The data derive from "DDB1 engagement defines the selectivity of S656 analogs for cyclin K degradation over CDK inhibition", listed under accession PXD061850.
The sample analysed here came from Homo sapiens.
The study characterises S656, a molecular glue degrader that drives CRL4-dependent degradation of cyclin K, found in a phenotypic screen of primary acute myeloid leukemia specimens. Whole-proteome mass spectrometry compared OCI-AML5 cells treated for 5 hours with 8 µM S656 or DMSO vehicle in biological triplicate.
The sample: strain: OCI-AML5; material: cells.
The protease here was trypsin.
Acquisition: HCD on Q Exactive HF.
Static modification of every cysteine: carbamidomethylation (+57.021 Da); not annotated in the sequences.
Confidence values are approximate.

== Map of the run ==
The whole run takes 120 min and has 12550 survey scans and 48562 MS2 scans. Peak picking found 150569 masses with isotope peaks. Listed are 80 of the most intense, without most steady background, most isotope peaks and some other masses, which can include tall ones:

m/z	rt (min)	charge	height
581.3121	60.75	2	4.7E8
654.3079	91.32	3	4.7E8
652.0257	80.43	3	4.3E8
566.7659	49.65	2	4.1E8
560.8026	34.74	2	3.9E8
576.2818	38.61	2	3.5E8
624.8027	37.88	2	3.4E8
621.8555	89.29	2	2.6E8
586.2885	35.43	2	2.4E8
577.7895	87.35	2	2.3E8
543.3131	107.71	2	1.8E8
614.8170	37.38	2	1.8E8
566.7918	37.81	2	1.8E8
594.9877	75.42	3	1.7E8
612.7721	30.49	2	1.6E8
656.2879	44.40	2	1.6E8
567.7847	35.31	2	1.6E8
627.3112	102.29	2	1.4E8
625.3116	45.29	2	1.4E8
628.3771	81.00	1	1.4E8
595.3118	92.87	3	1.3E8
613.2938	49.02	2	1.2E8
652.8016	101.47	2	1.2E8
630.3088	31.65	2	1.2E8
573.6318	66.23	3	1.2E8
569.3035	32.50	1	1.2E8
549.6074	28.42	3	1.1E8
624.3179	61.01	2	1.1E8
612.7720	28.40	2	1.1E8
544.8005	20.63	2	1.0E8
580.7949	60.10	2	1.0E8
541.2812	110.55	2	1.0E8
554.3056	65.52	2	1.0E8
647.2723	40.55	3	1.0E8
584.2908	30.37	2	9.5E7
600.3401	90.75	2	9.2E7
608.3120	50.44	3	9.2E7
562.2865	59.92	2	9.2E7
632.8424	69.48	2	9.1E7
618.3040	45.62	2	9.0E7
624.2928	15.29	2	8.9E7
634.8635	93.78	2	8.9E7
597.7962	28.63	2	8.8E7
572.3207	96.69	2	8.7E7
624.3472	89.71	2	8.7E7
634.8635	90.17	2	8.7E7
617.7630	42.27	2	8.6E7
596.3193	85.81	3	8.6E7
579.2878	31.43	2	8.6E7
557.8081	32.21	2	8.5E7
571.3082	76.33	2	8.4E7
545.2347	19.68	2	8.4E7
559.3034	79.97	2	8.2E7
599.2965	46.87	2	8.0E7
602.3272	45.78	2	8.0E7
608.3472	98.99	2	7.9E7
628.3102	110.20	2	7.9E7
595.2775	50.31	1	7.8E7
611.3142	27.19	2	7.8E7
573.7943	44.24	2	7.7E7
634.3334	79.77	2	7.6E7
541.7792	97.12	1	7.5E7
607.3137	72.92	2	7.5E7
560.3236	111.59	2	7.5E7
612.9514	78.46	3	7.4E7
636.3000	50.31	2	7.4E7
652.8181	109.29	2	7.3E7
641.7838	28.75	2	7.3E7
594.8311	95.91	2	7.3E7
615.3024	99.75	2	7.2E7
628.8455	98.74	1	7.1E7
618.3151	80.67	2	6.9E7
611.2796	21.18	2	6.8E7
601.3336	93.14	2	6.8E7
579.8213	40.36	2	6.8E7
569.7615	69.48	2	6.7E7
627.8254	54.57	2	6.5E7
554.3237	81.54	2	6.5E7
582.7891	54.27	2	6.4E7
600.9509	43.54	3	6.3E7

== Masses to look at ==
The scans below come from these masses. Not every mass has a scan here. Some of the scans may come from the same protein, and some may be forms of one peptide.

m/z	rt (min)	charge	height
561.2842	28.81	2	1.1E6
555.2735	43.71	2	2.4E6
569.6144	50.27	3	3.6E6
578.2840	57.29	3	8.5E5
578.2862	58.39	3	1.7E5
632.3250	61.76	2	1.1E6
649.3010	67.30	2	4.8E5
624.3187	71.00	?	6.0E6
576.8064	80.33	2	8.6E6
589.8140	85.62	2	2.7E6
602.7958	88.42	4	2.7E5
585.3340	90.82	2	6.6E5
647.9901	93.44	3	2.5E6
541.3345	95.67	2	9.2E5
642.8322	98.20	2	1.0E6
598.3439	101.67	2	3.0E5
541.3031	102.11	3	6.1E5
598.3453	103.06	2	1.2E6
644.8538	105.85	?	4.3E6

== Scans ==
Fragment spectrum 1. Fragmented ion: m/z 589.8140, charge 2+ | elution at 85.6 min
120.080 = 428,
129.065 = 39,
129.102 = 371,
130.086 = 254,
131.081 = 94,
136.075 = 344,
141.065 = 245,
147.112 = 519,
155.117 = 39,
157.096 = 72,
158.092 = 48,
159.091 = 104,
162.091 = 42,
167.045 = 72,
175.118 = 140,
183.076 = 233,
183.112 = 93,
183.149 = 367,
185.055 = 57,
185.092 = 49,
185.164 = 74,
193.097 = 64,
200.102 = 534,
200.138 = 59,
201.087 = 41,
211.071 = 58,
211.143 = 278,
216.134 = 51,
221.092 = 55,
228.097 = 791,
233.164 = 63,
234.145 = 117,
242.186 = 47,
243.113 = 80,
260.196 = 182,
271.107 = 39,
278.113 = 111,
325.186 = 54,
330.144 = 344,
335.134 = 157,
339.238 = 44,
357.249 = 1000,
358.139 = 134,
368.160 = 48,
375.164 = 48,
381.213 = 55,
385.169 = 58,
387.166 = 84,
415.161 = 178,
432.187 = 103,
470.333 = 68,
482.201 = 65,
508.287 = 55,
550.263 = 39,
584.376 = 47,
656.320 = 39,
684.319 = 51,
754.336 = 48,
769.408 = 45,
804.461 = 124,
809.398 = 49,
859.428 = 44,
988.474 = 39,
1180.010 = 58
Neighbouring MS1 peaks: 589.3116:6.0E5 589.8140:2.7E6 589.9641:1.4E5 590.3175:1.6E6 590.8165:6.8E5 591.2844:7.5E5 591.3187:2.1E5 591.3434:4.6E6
Peptide: [Delta:H(2)C(2)]-SNFGYNIPLK
Estimated probability: 85%
Also possible: none of these 15%
From: Proteasome subunit alpha type-3 (PSMA3, P25788)
Matched peaks:
F immonium: 120.080
y1-H2O: 129.102
y1-NH3: 130.086
Y immonium: 136.075
y1: 147.112
int IP-CO: 183.149
int GY-CO: 193.097
a2: 200.102
b2-NH3: 211.071
int IP: 211.143
int GY: 221.092
b2: 228.097
y2-H2O: 242.186
y2: 260.196
int YN: 278.113
int NIP: 325.186
int GYN: 335.134
y3-H2O: 339.238
y3: 357.249
b3-NH3: 358.139
int FGY: 368.160
b3: 375.164
b4-NH3: 415.161
b4: 432.187
y4: 470.333
int NFGY: 482.201
y5: 584.376
y7: 804.461

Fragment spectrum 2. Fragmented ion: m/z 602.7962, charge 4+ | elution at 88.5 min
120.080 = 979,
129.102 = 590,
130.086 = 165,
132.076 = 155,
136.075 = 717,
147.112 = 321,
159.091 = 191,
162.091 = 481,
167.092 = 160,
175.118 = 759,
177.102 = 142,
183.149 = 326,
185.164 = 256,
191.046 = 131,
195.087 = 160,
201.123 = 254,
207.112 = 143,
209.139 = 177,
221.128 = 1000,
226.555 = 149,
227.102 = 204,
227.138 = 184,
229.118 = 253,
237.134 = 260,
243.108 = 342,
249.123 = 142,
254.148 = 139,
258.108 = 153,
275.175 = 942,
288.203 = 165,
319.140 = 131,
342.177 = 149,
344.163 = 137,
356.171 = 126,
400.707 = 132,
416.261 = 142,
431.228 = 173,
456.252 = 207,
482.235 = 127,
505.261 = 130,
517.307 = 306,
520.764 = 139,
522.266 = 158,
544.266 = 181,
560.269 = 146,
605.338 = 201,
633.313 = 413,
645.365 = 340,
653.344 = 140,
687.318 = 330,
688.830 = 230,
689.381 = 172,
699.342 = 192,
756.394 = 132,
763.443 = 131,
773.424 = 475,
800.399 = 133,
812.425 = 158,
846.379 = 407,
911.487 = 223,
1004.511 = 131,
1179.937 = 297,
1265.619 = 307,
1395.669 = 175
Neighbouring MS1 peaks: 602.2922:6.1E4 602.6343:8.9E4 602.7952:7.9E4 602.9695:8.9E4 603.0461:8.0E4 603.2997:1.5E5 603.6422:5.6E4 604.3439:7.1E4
Peptide: [Delta:H(2)C(2)]-YLQEAFHVEPEEHQQTLQR
Estimated probability: 85%
Also possible: none of these 15%
From: Protein unc-13 homolog D (UNC13D, Q70J99)
Matched peaks:
F immonium: 120.080
Y immonium: 136.075
a1: 162.091
y1: 175.118
a2: 275.175
int AFH: 356.171
y3: 416.261
b3: 431.228
y4: 517.307
y13^3+: 544.266
b4: 560.269
y10^2+: 633.313
y5: 645.365
y11-H2O^2+: 688.830
y6-NH3: 756.394
y6: 773.424
y10: 1265.619

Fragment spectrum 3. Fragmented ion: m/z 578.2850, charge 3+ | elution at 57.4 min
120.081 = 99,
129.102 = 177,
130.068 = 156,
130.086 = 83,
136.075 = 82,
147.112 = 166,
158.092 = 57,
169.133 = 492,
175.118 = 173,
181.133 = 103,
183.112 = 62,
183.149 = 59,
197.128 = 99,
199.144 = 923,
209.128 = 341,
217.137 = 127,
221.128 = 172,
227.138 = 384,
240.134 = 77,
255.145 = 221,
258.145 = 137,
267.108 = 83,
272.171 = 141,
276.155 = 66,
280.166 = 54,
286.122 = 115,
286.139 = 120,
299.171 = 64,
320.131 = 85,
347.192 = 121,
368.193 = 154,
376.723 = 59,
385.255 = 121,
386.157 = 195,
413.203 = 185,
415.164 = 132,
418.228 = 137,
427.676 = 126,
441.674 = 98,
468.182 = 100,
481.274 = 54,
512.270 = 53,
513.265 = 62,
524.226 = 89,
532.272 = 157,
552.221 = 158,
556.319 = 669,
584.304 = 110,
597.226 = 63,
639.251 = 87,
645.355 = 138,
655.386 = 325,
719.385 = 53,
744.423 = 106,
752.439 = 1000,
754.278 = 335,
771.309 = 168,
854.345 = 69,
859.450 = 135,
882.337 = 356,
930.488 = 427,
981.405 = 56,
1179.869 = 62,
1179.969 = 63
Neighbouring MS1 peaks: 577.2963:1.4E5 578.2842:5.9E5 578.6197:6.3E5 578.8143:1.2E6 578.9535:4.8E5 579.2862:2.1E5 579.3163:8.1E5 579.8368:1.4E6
Peptide: [Delta:H(2)C(2)]-MQEHSDQVPVGNIPR
Estimated probability: 85%
Also possible: none of these 15%
From: DNA replication licensing factor MCM7 (MCM7, P33993)
Matched peaks:
a1: 130.068
y1-NH3: 158.092
y1: 175.118
y2-NH3: 255.145
y2: 272.171
b2: 286.122
b5^2+: 320.131
int PVGN: 368.193
y7^2+: 376.723
y3: 385.255
b3: 415.164
b7^2+: 441.674
int HSDQ: 468.182
int PVGNI: 481.274
a4: 524.226
b4: 552.221
y5: 556.319
b5: 639.251
y6: 655.386
y7: 752.439
b6: 754.278
a7: 854.345
b7: 882.337
b8: 981.405

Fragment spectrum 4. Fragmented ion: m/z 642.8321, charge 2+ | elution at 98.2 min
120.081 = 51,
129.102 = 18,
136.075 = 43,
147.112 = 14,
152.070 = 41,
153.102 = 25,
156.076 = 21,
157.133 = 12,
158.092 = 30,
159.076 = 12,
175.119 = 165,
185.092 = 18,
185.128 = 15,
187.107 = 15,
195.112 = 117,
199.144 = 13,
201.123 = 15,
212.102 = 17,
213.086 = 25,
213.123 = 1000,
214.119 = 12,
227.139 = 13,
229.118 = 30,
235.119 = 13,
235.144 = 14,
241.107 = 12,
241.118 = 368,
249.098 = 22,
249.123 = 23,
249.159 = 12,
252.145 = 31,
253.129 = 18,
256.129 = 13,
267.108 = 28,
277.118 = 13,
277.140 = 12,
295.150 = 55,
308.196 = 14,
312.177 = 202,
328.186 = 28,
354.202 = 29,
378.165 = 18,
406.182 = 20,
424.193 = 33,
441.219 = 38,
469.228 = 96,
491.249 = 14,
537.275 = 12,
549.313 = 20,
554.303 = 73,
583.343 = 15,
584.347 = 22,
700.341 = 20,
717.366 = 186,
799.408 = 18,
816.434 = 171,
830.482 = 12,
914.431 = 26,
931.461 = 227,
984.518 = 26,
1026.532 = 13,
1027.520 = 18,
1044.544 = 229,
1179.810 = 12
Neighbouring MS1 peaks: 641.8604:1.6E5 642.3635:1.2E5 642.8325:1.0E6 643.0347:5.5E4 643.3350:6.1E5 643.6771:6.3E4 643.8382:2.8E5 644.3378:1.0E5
Peptide: [Delta:H(2)C(2)]-DVLDVYIEHR
Estimated probability: 85%
Also possible: none of these 15%
From: DNA replication licensing factor MCM7 (MCM7, P33993)
Matched peaks:
Y immonium: 136.075
y1-NH3: 158.092
y1: 175.119
int LD-CO: 201.123
a2: 213.123
int LD: 229.118
b2: 241.118
int EH-H2O: 249.098
int EH: 267.108
y2-NH3: 295.150
y2: 312.177
int VLD: 328.186
b3: 354.202
int DVY: 378.165
y3-NH3: 424.193
y3: 441.219
b4: 469.228
int LDVY: 491.249
y4-NH3: 537.275
y4: 554.303
y5-NH3: 700.341
y5: 717.366
y6-NH3: 799.408
y6: 816.434
y7-NH3: 914.431
y7: 931.461
y8-H2O: 1026.532
y8-NH3: 1027.520
y8: 1044.544

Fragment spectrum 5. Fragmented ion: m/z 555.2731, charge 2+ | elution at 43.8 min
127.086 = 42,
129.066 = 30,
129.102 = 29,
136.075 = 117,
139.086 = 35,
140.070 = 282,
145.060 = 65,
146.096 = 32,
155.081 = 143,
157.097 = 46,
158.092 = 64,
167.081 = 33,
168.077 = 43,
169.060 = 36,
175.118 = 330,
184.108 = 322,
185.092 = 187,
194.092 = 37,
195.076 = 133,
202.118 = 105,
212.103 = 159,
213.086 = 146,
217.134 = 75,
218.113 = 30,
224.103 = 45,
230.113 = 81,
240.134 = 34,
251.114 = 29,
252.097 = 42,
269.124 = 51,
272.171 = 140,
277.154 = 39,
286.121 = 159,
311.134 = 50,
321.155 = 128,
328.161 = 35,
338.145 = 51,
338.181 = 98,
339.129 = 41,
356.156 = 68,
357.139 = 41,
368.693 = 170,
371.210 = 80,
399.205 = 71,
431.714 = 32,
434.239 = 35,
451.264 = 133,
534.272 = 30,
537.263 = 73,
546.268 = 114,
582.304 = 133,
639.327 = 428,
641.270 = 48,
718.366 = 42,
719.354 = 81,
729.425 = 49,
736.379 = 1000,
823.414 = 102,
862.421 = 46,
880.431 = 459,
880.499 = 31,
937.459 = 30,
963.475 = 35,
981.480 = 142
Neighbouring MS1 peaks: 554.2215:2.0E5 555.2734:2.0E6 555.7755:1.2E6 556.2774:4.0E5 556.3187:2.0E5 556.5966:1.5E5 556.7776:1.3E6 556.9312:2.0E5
Peptide: QTGSPGMIYR
Estimated probability: 99%
From: a variant or close relative of Voltage-gated potassium channel subunit beta-2 (KCNAB2, Q13303)
Matched peaks:
int PG-CO: 127.086
Y immonium: 136.075
int GS: 145.060
int PG: 155.081
int SP-CO: 157.097
y1-NH3: 158.092
int SP-H2O: 167.081
y1: 175.118
int SP: 185.092
a2: 202.118
b2-H2O: 212.103
b2-NH3: 213.086
b2: 230.113
b3-H2O: 269.124
int IY: 277.154
int PGM: 286.121
y2-NH3: 321.155
y2: 338.181
b4-H2O: 356.156
b4-NH3: 357.139
y6^2+: 368.693
int PGMI: 399.205
y8-H2O^2+: 431.714
y3-NH3: 434.239
y3: 451.264
precursor-H2O^2+: 546.268
y4: 582.304
y5: 639.327
b7-H2O: 641.270
y6-NH3: 719.354
y6: 736.379
y7: 823.414
y8-H2O: 862.421
y8: 880.431
y9-H2O: 963.475
y9: 981.480

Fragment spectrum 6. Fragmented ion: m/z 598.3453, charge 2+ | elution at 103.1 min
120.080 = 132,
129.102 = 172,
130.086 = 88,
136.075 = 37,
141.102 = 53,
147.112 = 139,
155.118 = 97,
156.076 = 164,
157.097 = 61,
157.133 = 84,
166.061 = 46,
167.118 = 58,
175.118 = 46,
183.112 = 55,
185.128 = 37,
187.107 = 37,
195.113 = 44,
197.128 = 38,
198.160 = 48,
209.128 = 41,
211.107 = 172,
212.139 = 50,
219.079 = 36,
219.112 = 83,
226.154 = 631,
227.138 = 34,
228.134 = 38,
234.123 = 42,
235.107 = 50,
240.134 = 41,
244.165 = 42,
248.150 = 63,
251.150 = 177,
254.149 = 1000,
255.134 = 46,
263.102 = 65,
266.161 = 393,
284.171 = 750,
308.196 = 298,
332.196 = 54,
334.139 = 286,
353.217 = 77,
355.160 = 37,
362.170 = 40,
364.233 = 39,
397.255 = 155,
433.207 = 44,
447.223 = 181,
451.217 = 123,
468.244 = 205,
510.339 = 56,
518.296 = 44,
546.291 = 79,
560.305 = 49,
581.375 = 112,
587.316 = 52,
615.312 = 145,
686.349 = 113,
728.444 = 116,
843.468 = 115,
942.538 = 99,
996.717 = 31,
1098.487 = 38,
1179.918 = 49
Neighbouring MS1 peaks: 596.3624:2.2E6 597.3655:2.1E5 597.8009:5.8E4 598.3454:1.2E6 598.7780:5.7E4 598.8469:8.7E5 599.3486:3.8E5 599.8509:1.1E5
Peptide: [Delta:H(2)C(2)]-LNVDFALIHK
Estimated probability: 90%
From: Ribose-phosphate pyrophosphokinase 1 (PRPS1, P60891) (or a close relative)
Matched peaks:
F immonium: 120.080
y1-H2O: 129.102
y1-NH3: 130.086
y1: 147.112
int AL-CO: 157.133
int AL: 185.128
int FA: 219.112
a2: 226.154
int DF-CO: 235.107
int IH: 251.150
b2: 254.149
int DF: 263.102
y2-H2O: 266.161
y2: 284.171
int FAL: 332.196
int DFA: 334.139
b3: 353.217
int VDF: 362.170
int LIH: 364.233
y3: 397.255
int VDFA: 433.207
int DFAL: 447.223
b4-NH3: 451.217
b4: 468.244
y4: 510.339
y5: 581.375
a5: 587.316
b5: 615.312
b6: 686.349
y6: 728.444
y7: 843.468
y8: 942.538

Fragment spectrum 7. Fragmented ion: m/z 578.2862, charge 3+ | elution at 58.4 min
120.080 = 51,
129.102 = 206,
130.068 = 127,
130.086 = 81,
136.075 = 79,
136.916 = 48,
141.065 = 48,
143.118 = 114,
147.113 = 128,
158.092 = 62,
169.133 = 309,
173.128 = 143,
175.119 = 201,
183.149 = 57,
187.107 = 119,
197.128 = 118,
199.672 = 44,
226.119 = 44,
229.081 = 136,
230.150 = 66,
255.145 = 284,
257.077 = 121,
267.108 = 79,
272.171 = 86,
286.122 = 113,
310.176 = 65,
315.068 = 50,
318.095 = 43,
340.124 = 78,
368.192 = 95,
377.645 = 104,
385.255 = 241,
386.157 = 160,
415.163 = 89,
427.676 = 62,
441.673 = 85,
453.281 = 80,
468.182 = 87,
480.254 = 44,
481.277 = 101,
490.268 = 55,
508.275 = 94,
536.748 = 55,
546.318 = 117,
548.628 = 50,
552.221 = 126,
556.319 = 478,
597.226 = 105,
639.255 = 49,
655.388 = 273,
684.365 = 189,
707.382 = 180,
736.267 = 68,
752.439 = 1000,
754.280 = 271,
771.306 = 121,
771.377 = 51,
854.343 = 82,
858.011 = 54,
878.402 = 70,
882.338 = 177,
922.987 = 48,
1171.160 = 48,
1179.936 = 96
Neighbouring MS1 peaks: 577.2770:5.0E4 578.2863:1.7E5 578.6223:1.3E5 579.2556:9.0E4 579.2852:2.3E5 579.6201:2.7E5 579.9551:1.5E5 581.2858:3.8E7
Same precursor as scan 3. Shared peaks include scan 3's b7, b7^2+, y1, y2, y3, y5, y6 and y7.
Peptide: [Delta:H(2)C(2)]-MQEHSDQVPVGNIPR
Estimated probability: 85%
Also possible: none of these 15%
From: DNA replication licensing factor MCM7 (MCM7, P33993)
Matched peaks:
a1: 130.068
y1-NH3: 158.092
int VP-CO: 169.133
y1: 175.119
int VP: 197.128
y2-NH3: 255.145
int EH: 267.108
y2: 272.171
b2: 286.122
int HSD: 340.124
int PVGN: 368.192
b6^2+: 377.645
y3: 385.255
b3: 415.163
b7^2+: 441.673
int HSDQ: 468.182
int PVGNI: 481.277
b4: 552.221
y5: 556.319
b5: 639.255
y6: 655.388
b6-H2O: 736.267
y7: 752.439
b6: 754.280
a7: 854.343
b7: 882.338

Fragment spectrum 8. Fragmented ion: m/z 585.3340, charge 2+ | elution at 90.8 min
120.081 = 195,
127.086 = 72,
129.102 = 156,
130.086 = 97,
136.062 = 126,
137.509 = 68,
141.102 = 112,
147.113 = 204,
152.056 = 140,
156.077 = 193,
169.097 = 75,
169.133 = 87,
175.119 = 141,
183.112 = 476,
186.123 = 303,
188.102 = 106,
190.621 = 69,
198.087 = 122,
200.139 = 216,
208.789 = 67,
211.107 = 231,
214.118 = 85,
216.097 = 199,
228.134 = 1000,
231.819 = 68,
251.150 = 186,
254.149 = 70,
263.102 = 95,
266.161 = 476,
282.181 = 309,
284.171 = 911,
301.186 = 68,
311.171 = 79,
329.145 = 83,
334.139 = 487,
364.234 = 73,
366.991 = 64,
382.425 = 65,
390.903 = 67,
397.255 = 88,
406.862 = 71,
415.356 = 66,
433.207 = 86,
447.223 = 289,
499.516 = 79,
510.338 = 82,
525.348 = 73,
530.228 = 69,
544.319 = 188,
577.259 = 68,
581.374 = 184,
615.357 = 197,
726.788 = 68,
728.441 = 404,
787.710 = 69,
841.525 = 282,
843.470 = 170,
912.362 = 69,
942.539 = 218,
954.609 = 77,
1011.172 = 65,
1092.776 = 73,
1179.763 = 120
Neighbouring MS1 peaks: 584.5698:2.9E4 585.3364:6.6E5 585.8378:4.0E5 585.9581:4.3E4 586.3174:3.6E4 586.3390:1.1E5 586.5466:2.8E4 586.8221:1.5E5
Relative to scan 6, this peptide measures about 26.02 Da lighter. Shared peaks include scan 6's y1, y2, y3, y4, y5, y6, y7 and y8. Moved by the same mass: scan 6's b2 to 228.134.
Peptide: LNVDFALIHK
Estimated probability: 90%
From: Ribose-phosphate pyrophosphokinase 1 (PRPS1, P60891) (or a close relative)
Matched peaks:
F immonium: 120.081
y1-H2O: 129.102
y1-NH3: 130.086
y1: 147.113
a2: 200.139
b2-NH3: 211.107
b2: 228.134
y2-H2O: 266.161
y2: 284.171
int NVD: 329.145
int DFA: 334.139
int LIH: 364.234
y3: 397.255
int VDFA: 433.207
int DFAL: 447.223
y4: 510.338
y5: 581.374
y6: 728.441
y7: 843.470
y8: 942.539

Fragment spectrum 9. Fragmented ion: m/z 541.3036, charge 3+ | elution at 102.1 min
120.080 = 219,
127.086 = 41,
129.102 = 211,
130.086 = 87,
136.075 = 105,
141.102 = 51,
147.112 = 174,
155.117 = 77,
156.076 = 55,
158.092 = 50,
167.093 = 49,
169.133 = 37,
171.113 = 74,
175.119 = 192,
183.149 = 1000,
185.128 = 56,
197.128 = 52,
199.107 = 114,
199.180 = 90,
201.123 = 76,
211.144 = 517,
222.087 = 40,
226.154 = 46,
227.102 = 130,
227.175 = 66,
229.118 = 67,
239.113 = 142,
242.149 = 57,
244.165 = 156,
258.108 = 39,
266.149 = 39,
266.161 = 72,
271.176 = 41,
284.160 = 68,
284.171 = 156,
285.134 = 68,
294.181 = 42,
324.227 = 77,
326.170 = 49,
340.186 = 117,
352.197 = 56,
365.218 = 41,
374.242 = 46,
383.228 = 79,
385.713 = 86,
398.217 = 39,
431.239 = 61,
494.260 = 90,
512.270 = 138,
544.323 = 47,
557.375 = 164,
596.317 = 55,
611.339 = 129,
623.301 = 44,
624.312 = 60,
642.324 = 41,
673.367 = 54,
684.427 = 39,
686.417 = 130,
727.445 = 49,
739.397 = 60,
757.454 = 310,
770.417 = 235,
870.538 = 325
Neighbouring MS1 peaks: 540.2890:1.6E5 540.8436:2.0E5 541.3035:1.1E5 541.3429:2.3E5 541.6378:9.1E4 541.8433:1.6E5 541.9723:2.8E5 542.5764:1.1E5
Peptide: [Delta:H(2)C(2)]-EKVEVQLPELFHK
Estimated probability: 85%
Also possible: none of these 15%
From: Voltage-gated potassium channel subunit beta-2 (KCNAB2, Q13303)
Matched peaks:
F immonium: 120.080
y1-H2O: 129.102
y1-NH3: 130.086
y1: 147.112
b2-H2O: 266.149
y2-H2O: 266.161
b2: 284.160
y2: 284.171
int LPE: 340.186
b3-H2O: 365.218
b3: 383.228
y6^2+: 385.713
int LFH: 398.217
y3: 431.239
b4-H2O: 494.260
b4: 512.270
y4: 544.323
b5: 611.339
int PELFH: 624.312
y5: 673.367
b6: 739.397
y6: 770.417

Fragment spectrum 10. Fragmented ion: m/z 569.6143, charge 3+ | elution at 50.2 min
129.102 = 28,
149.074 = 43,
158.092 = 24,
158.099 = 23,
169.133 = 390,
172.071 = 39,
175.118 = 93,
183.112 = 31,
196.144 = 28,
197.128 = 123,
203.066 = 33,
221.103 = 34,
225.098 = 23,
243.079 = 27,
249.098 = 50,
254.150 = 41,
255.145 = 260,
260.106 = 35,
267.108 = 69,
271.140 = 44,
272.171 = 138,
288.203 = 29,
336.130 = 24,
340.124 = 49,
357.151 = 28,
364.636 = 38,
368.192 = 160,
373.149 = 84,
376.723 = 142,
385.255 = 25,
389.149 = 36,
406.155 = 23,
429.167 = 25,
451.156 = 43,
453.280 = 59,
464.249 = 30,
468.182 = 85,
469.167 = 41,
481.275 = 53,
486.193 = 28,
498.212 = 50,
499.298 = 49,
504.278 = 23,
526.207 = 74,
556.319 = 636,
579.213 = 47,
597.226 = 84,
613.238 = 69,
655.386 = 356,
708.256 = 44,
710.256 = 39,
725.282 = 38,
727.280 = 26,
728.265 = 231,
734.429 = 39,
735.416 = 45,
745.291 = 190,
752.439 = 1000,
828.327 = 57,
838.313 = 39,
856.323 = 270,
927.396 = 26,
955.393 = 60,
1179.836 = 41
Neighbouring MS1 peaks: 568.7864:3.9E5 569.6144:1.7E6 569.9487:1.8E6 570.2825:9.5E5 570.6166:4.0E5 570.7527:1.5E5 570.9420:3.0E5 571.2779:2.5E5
Compared with scan 3, the neutral mass is about 26.01 Da lighter. Recurring here: that scan's y1, y2, y3, y5, y6, y7 and y7^2+. Moved by the same mass: scan 3's b2 to 260.106, b3 to 389.149, b4 to 526.207, b5 to 613.238, b6 to 728.265.
Peptide: MQEHSDQVPVGNIPR
Estimated probability: 99%
From: DNA replication licensing factor MCM7 (MCM7, P33993)
Matched peaks:
y1-NH3: 158.092
int VP-CO: 169.133
int GN: 172.071
y1: 175.118
int VP: 197.128
int SD: 203.066
int HS: 225.098
b2-NH3: 243.079
int EH-H2O: 249.098
int PVG: 254.150
y2-NH3: 255.145
b2: 260.106
int EH: 267.108
int VGN: 271.140
y2: 272.171
int HSD: 340.124
b6^2+: 364.636
int PVGN: 368.192
y7^2+: 376.723
y3: 385.255
b3: 389.149
int HSDQ: 468.182
int EHSD: 469.167
int PVGNI: 481.275
a4: 498.212
y4: 499.298
b4: 526.207
y5: 556.319
b5: 613.238
y6: 655.386
b6-H2O: 710.256
b6: 728.265
y7-NH3: 735.416
y7: 752.439
a7: 828.327
b7-H2O: 838.313
b7: 856.323
a8: 927.396
b8: 955.393

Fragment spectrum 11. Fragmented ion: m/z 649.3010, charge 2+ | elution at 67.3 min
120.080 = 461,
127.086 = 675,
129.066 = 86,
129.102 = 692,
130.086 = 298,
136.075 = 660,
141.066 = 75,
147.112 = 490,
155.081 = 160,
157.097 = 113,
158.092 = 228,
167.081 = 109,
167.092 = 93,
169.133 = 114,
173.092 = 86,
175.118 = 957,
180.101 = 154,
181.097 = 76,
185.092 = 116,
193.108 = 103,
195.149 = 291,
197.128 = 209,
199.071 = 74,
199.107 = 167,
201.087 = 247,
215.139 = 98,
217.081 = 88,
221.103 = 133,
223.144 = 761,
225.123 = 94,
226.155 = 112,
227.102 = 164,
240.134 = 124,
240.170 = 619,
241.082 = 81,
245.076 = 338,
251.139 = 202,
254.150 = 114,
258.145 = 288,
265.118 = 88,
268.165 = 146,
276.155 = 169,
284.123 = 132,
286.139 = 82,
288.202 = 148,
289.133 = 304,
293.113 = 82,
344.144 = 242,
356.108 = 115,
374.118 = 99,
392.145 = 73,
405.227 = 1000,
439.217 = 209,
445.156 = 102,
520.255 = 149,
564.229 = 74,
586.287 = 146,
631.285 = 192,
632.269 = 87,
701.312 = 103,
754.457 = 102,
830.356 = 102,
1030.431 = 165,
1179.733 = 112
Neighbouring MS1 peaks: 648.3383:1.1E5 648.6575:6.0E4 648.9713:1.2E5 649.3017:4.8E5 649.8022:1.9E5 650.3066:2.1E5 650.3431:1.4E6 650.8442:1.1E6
Peptide: [Delta:H(2)C(2)]-QIAEEDFYEK
Estimated probability: 90%
From: DNA replication licensing factor MCM7 (MCM7, P33993)
Matched peaks:
F immonium: 120.080
a1: 127.086
y1-H2O: 129.102
y1-NH3: 130.086
Y immonium: 136.075
y1: 147.112
b1: 155.081
a2: 240.170
b2-NH3: 251.139
y2-H2O: 258.145
b2: 268.165
y2: 276.155
int EED-H2O: 356.108
int EED: 374.118
int EDF: 392.145
y3: 439.217
int AEED: 445.156
y4: 586.287
y5: 701.312
y6: 830.356
y8: 1030.431

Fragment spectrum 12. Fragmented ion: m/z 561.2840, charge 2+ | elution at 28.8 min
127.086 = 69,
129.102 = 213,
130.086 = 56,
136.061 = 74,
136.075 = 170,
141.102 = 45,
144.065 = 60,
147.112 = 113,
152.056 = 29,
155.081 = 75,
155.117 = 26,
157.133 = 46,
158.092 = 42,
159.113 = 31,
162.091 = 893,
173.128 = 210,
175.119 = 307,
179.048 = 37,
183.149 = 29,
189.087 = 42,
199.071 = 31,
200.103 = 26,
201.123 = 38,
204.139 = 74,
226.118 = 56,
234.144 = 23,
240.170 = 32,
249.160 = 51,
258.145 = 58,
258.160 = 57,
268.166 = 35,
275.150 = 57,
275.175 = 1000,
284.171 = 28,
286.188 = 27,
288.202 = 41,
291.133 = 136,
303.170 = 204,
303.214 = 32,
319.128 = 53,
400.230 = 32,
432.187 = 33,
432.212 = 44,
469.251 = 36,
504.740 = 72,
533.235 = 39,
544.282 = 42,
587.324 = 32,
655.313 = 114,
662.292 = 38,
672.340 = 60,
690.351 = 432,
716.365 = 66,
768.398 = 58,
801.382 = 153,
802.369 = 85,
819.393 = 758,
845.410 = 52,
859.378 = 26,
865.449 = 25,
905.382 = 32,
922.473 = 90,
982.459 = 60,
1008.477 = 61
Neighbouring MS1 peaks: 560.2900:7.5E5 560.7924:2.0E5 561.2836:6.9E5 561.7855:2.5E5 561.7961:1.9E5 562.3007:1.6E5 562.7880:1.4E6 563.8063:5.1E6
Peptide: [Delta:H(2)C(2)]-LYEEGSNKR
Estimated probability: 45%
Also possible: none of these 55%
From: Proteasome subunit alpha type-3 (PSMA3, P25788), if the peptide is right
Matched peaks:
Y immonium: 136.075
y1-NH3: 158.092
y1: 175.119
a2: 275.175
y2-NH3: 286.188
b2: 303.170
y2: 303.214
y3-NH3: 400.230
b3: 432.212
y5-NH3: 544.282
y6-H2O: 672.340
y6: 690.351
y7-H2O: 801.382
y7-NH3: 802.369
y7: 819.393
y8: 982.459

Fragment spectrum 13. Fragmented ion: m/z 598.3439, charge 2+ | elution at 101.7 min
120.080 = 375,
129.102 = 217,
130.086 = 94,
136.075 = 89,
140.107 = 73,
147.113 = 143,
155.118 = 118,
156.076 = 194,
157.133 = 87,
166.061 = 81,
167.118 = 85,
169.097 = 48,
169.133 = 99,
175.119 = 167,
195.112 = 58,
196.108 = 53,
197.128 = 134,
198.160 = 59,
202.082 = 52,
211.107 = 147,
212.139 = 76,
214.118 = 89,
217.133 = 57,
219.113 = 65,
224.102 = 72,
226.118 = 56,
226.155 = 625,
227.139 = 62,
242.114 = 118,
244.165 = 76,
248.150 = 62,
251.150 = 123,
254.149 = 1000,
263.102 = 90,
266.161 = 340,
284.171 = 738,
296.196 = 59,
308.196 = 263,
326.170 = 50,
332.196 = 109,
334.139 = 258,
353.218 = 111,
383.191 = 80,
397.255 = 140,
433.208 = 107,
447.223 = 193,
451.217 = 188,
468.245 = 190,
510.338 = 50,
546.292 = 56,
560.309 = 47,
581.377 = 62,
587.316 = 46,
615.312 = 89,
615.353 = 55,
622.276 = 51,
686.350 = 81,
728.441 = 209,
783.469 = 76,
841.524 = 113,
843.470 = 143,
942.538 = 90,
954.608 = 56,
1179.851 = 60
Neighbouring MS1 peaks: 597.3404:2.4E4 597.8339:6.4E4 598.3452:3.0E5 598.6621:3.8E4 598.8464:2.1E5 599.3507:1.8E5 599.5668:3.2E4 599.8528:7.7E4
Same precursor as scan 6. Recurring here: that scan's y1, y2, y3, y4, y5, y6, y7 and y8.
Peptide: [Delta:H(2)C(2)]-LNVDFALIHK
Estimated probability: 90%
From: Ribose-phosphate pyrophosphokinase 1 (PRPS1, P60891) (or a close relative)
Matched peaks:
F immonium: 120.080
y1-H2O: 129.102
y1-NH3: 130.086
b1: 140.107
y1: 147.113
int NV: 214.118
int FA: 219.113
a2: 226.155
int IH: 251.150
b2: 254.149
int DF: 263.102
y2-H2O: 266.161
y2: 284.171
int FAL: 332.196
int DFA: 334.139
b3: 353.218
y3: 397.255
int VDFA: 433.208
int DFAL: 447.223
b4-NH3: 451.217
b4: 468.245
y4: 510.338
y5: 581.377
a5: 587.316
b5: 615.312
b6: 686.350
y6: 728.441
y7: 843.470
y8: 942.538

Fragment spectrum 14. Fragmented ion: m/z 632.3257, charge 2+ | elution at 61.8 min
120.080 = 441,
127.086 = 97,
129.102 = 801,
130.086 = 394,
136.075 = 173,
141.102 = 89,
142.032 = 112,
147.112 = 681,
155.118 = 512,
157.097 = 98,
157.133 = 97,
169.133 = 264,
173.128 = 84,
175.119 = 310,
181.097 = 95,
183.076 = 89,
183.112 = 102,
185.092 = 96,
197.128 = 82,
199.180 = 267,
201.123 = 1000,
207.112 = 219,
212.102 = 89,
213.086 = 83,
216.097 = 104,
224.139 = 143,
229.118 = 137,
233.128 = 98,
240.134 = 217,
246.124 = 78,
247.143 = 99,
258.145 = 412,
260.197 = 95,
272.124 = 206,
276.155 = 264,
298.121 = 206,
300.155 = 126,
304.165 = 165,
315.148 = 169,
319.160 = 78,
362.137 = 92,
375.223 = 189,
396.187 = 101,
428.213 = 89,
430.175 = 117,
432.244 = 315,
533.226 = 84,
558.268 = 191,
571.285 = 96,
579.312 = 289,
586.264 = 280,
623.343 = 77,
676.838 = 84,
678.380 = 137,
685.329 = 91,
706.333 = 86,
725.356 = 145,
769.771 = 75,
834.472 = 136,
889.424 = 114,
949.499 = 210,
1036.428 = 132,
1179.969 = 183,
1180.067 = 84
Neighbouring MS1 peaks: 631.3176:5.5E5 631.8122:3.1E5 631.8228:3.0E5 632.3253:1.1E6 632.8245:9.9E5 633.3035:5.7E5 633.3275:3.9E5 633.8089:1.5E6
Peptide: [Delta:H(2)C(2)]-CKDGVVFGVEK
Estimated probability: 90%
From: Proteasome subunit alpha type-3 (PSMA3, P25788)
Matched peaks:
F immonium: 120.080
y1-H2O: 129.102
y1-NH3: 130.086
y1: 147.112
y2-H2O: 258.145
int DGV: 272.124
y2: 276.155
b2-NH3: 298.121
int VFG: 304.165
b2: 315.148
y3: 375.223
b3: 430.175
y4: 432.244
a5: 558.268
y5: 579.312
b5: 586.264
y6: 678.380
b6: 685.329
y8: 834.472
b8: 889.424
y9: 949.499

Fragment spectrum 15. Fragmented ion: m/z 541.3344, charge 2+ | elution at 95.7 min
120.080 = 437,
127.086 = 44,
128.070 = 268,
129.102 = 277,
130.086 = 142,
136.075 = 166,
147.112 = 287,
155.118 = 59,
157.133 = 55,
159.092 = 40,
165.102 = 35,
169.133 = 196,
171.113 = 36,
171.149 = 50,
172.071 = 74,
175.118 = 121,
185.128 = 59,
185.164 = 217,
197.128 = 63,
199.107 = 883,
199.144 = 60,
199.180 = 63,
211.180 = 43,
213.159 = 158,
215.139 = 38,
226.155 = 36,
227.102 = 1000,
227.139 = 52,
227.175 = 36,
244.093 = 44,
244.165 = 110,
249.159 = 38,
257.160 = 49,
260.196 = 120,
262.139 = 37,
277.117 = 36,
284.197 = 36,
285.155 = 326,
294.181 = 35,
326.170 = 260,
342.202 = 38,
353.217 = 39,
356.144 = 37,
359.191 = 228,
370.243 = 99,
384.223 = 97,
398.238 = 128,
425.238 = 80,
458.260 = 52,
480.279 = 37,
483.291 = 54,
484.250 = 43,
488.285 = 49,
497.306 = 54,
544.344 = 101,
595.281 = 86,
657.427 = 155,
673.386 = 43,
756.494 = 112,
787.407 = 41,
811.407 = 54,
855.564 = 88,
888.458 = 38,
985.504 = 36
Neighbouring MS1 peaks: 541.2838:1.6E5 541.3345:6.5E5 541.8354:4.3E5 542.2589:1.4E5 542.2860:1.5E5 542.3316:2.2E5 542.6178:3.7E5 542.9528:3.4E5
Peptide: [Delta:H(2)C(2)]-AEVVLGNIIK
Estimated probability: 85%
Also possible: none of these 15%
From: Voltage-gated potassium channel subunit beta-2 (KCNAB2, Q13303)
Matched peaks:
y1-H2O: 129.102
y1-NH3: 130.086
y1: 147.112
int LG: 171.113
int VV-CO: 171.149
int GN: 172.071
int VL-CO: 185.164
a2: 199.107
int VV: 199.144
int II-CO: 199.180
int VL: 213.159
b2: 227.102
int II: 227.175
y2: 260.196
int LGN: 285.155
b3: 326.170
int VLGN: 384.223
int LGNI: 398.238
b4: 425.238
y5: 544.344
y6: 657.427
y7: 756.494
y8: 855.564

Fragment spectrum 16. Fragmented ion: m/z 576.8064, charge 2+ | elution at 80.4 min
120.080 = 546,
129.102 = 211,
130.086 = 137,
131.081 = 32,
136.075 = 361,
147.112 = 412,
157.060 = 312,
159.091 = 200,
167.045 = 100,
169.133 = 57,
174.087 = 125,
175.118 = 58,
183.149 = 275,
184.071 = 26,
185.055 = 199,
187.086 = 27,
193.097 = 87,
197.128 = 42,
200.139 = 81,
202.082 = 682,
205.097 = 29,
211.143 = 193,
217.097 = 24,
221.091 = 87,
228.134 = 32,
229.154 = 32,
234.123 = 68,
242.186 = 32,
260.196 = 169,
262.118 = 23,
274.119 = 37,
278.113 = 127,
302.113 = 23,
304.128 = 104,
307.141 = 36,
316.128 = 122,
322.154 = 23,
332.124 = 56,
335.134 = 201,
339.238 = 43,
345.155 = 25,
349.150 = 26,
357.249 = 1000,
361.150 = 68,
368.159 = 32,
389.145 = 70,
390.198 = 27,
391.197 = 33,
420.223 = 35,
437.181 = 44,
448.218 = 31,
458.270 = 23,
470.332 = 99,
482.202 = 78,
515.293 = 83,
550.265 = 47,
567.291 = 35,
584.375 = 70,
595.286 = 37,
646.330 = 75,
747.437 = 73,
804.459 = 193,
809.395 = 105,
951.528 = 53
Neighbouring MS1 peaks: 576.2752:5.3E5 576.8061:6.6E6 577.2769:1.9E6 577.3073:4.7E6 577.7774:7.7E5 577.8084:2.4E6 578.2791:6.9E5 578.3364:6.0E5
Relative to scan 1, this peptide measures about 26.02 Da lighter. Recurring here: scan 1's y1, y2, y3, y4, y5 and y7. Shifted by that mass: that scan's b2 to 202.082, b3 to 349.150.
Peptide: SNFGYNIPLK
Estimated probability: 99%
From: Proteasome subunit alpha type-3 (PSMA3, P25788)
Matched peaks:
F immonium: 120.080
y1-H2O: 129.102
y1-NH3: 130.086
Y immonium: 136.075
y1: 147.112
a2: 174.087
int IP-CO: 183.149
b2-H2O: 184.071
b2-NH3: 185.055
int GY-CO: 193.097
int NI-CO: 200.139
b2: 202.082
int FG: 205.097
int IP: 211.143
int GY: 221.091
int NI: 228.134
int NF-CO: 234.123
y2-H2O: 242.186
y2: 260.196
int NF: 262.118
int YN: 278.113
b3-NH3: 332.124
int GYN: 335.134
y3-H2O: 339.238
b3: 349.150
y3: 357.249
int FGY: 368.159
b4-NH3: 389.145
int YNI: 391.197
int GYNI: 448.218
y4: 470.332
int NFGY: 482.202
y5: 584.375
y6: 747.437
y7: 804.459
y8: 951.528

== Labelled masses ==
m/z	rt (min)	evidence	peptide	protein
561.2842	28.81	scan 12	[Delta:H(2)C(2)]-LYEEGSNKR (only a guess)	PSMA3, if the peptide is right
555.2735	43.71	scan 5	QTGSPGMIYR	a variant or close relative of KCNAB2
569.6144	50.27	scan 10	MQEHSDQVPVGNIPR	MCM7
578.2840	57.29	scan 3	[Delta:H(2)C(2)]-MQEHSDQVPVGNIPR	MCM7
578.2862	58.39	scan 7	[Delta:H(2)C(2)]-MQEHSDQVPVGNIPR	MCM7
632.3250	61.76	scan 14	[Delta:H(2)C(2)]-CKDGVVFGVEK	PSMA3
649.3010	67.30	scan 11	[Delta:H(2)C(2)]-QIAEEDFYEK	MCM7
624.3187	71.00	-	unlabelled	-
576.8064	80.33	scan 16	SNFGYNIPLK	PSMA3
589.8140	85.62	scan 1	[Delta:H(2)C(2)]-SNFGYNIPLK	PSMA3
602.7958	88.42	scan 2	[Delta:H(2)C(2)]-YLQEAFHVEPEEHQQTLQR	UNC13D
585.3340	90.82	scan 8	LNVDFALIHK	PRPS1 (or a close relative)
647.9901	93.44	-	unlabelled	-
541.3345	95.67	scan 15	[Delta:H(2)C(2)]-AEVVLGNIIK	KCNAB2
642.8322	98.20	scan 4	[Delta:H(2)C(2)]-DVLDVYIEHR	MCM7
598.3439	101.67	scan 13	[Delta:H(2)C(2)]-LNVDFALIHK	PRPS1 (or a close relative)
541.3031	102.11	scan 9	[Delta:H(2)C(2)]-EKVEVQLPELFHK	KCNAB2
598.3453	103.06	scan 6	[Delta:H(2)C(2)]-LNVDFALIHK	PRPS1 (or a close relative)
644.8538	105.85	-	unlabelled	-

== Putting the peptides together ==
- Scans 1, 14 and 16: 2 peptides of Proteasome subunit alpha type-3 (PSMA3, P25788). These scans cover residues 42-52 and 101-110 of its 255 residues. Scan 12 may belong here too.
- Scans 3, 4, 7, 10 and 11: 3 peptides of DNA replication licensing factor MCM7 (MCM7, P33993). These scans cover residues 97-106, 237-251 and 326-335 of its 719 residues.
- Scans 5, 9 and 15: 3 peptides of Voltage-gated potassium channel subunit beta-2 (KCNAB2, Q13303) or of its close relatives.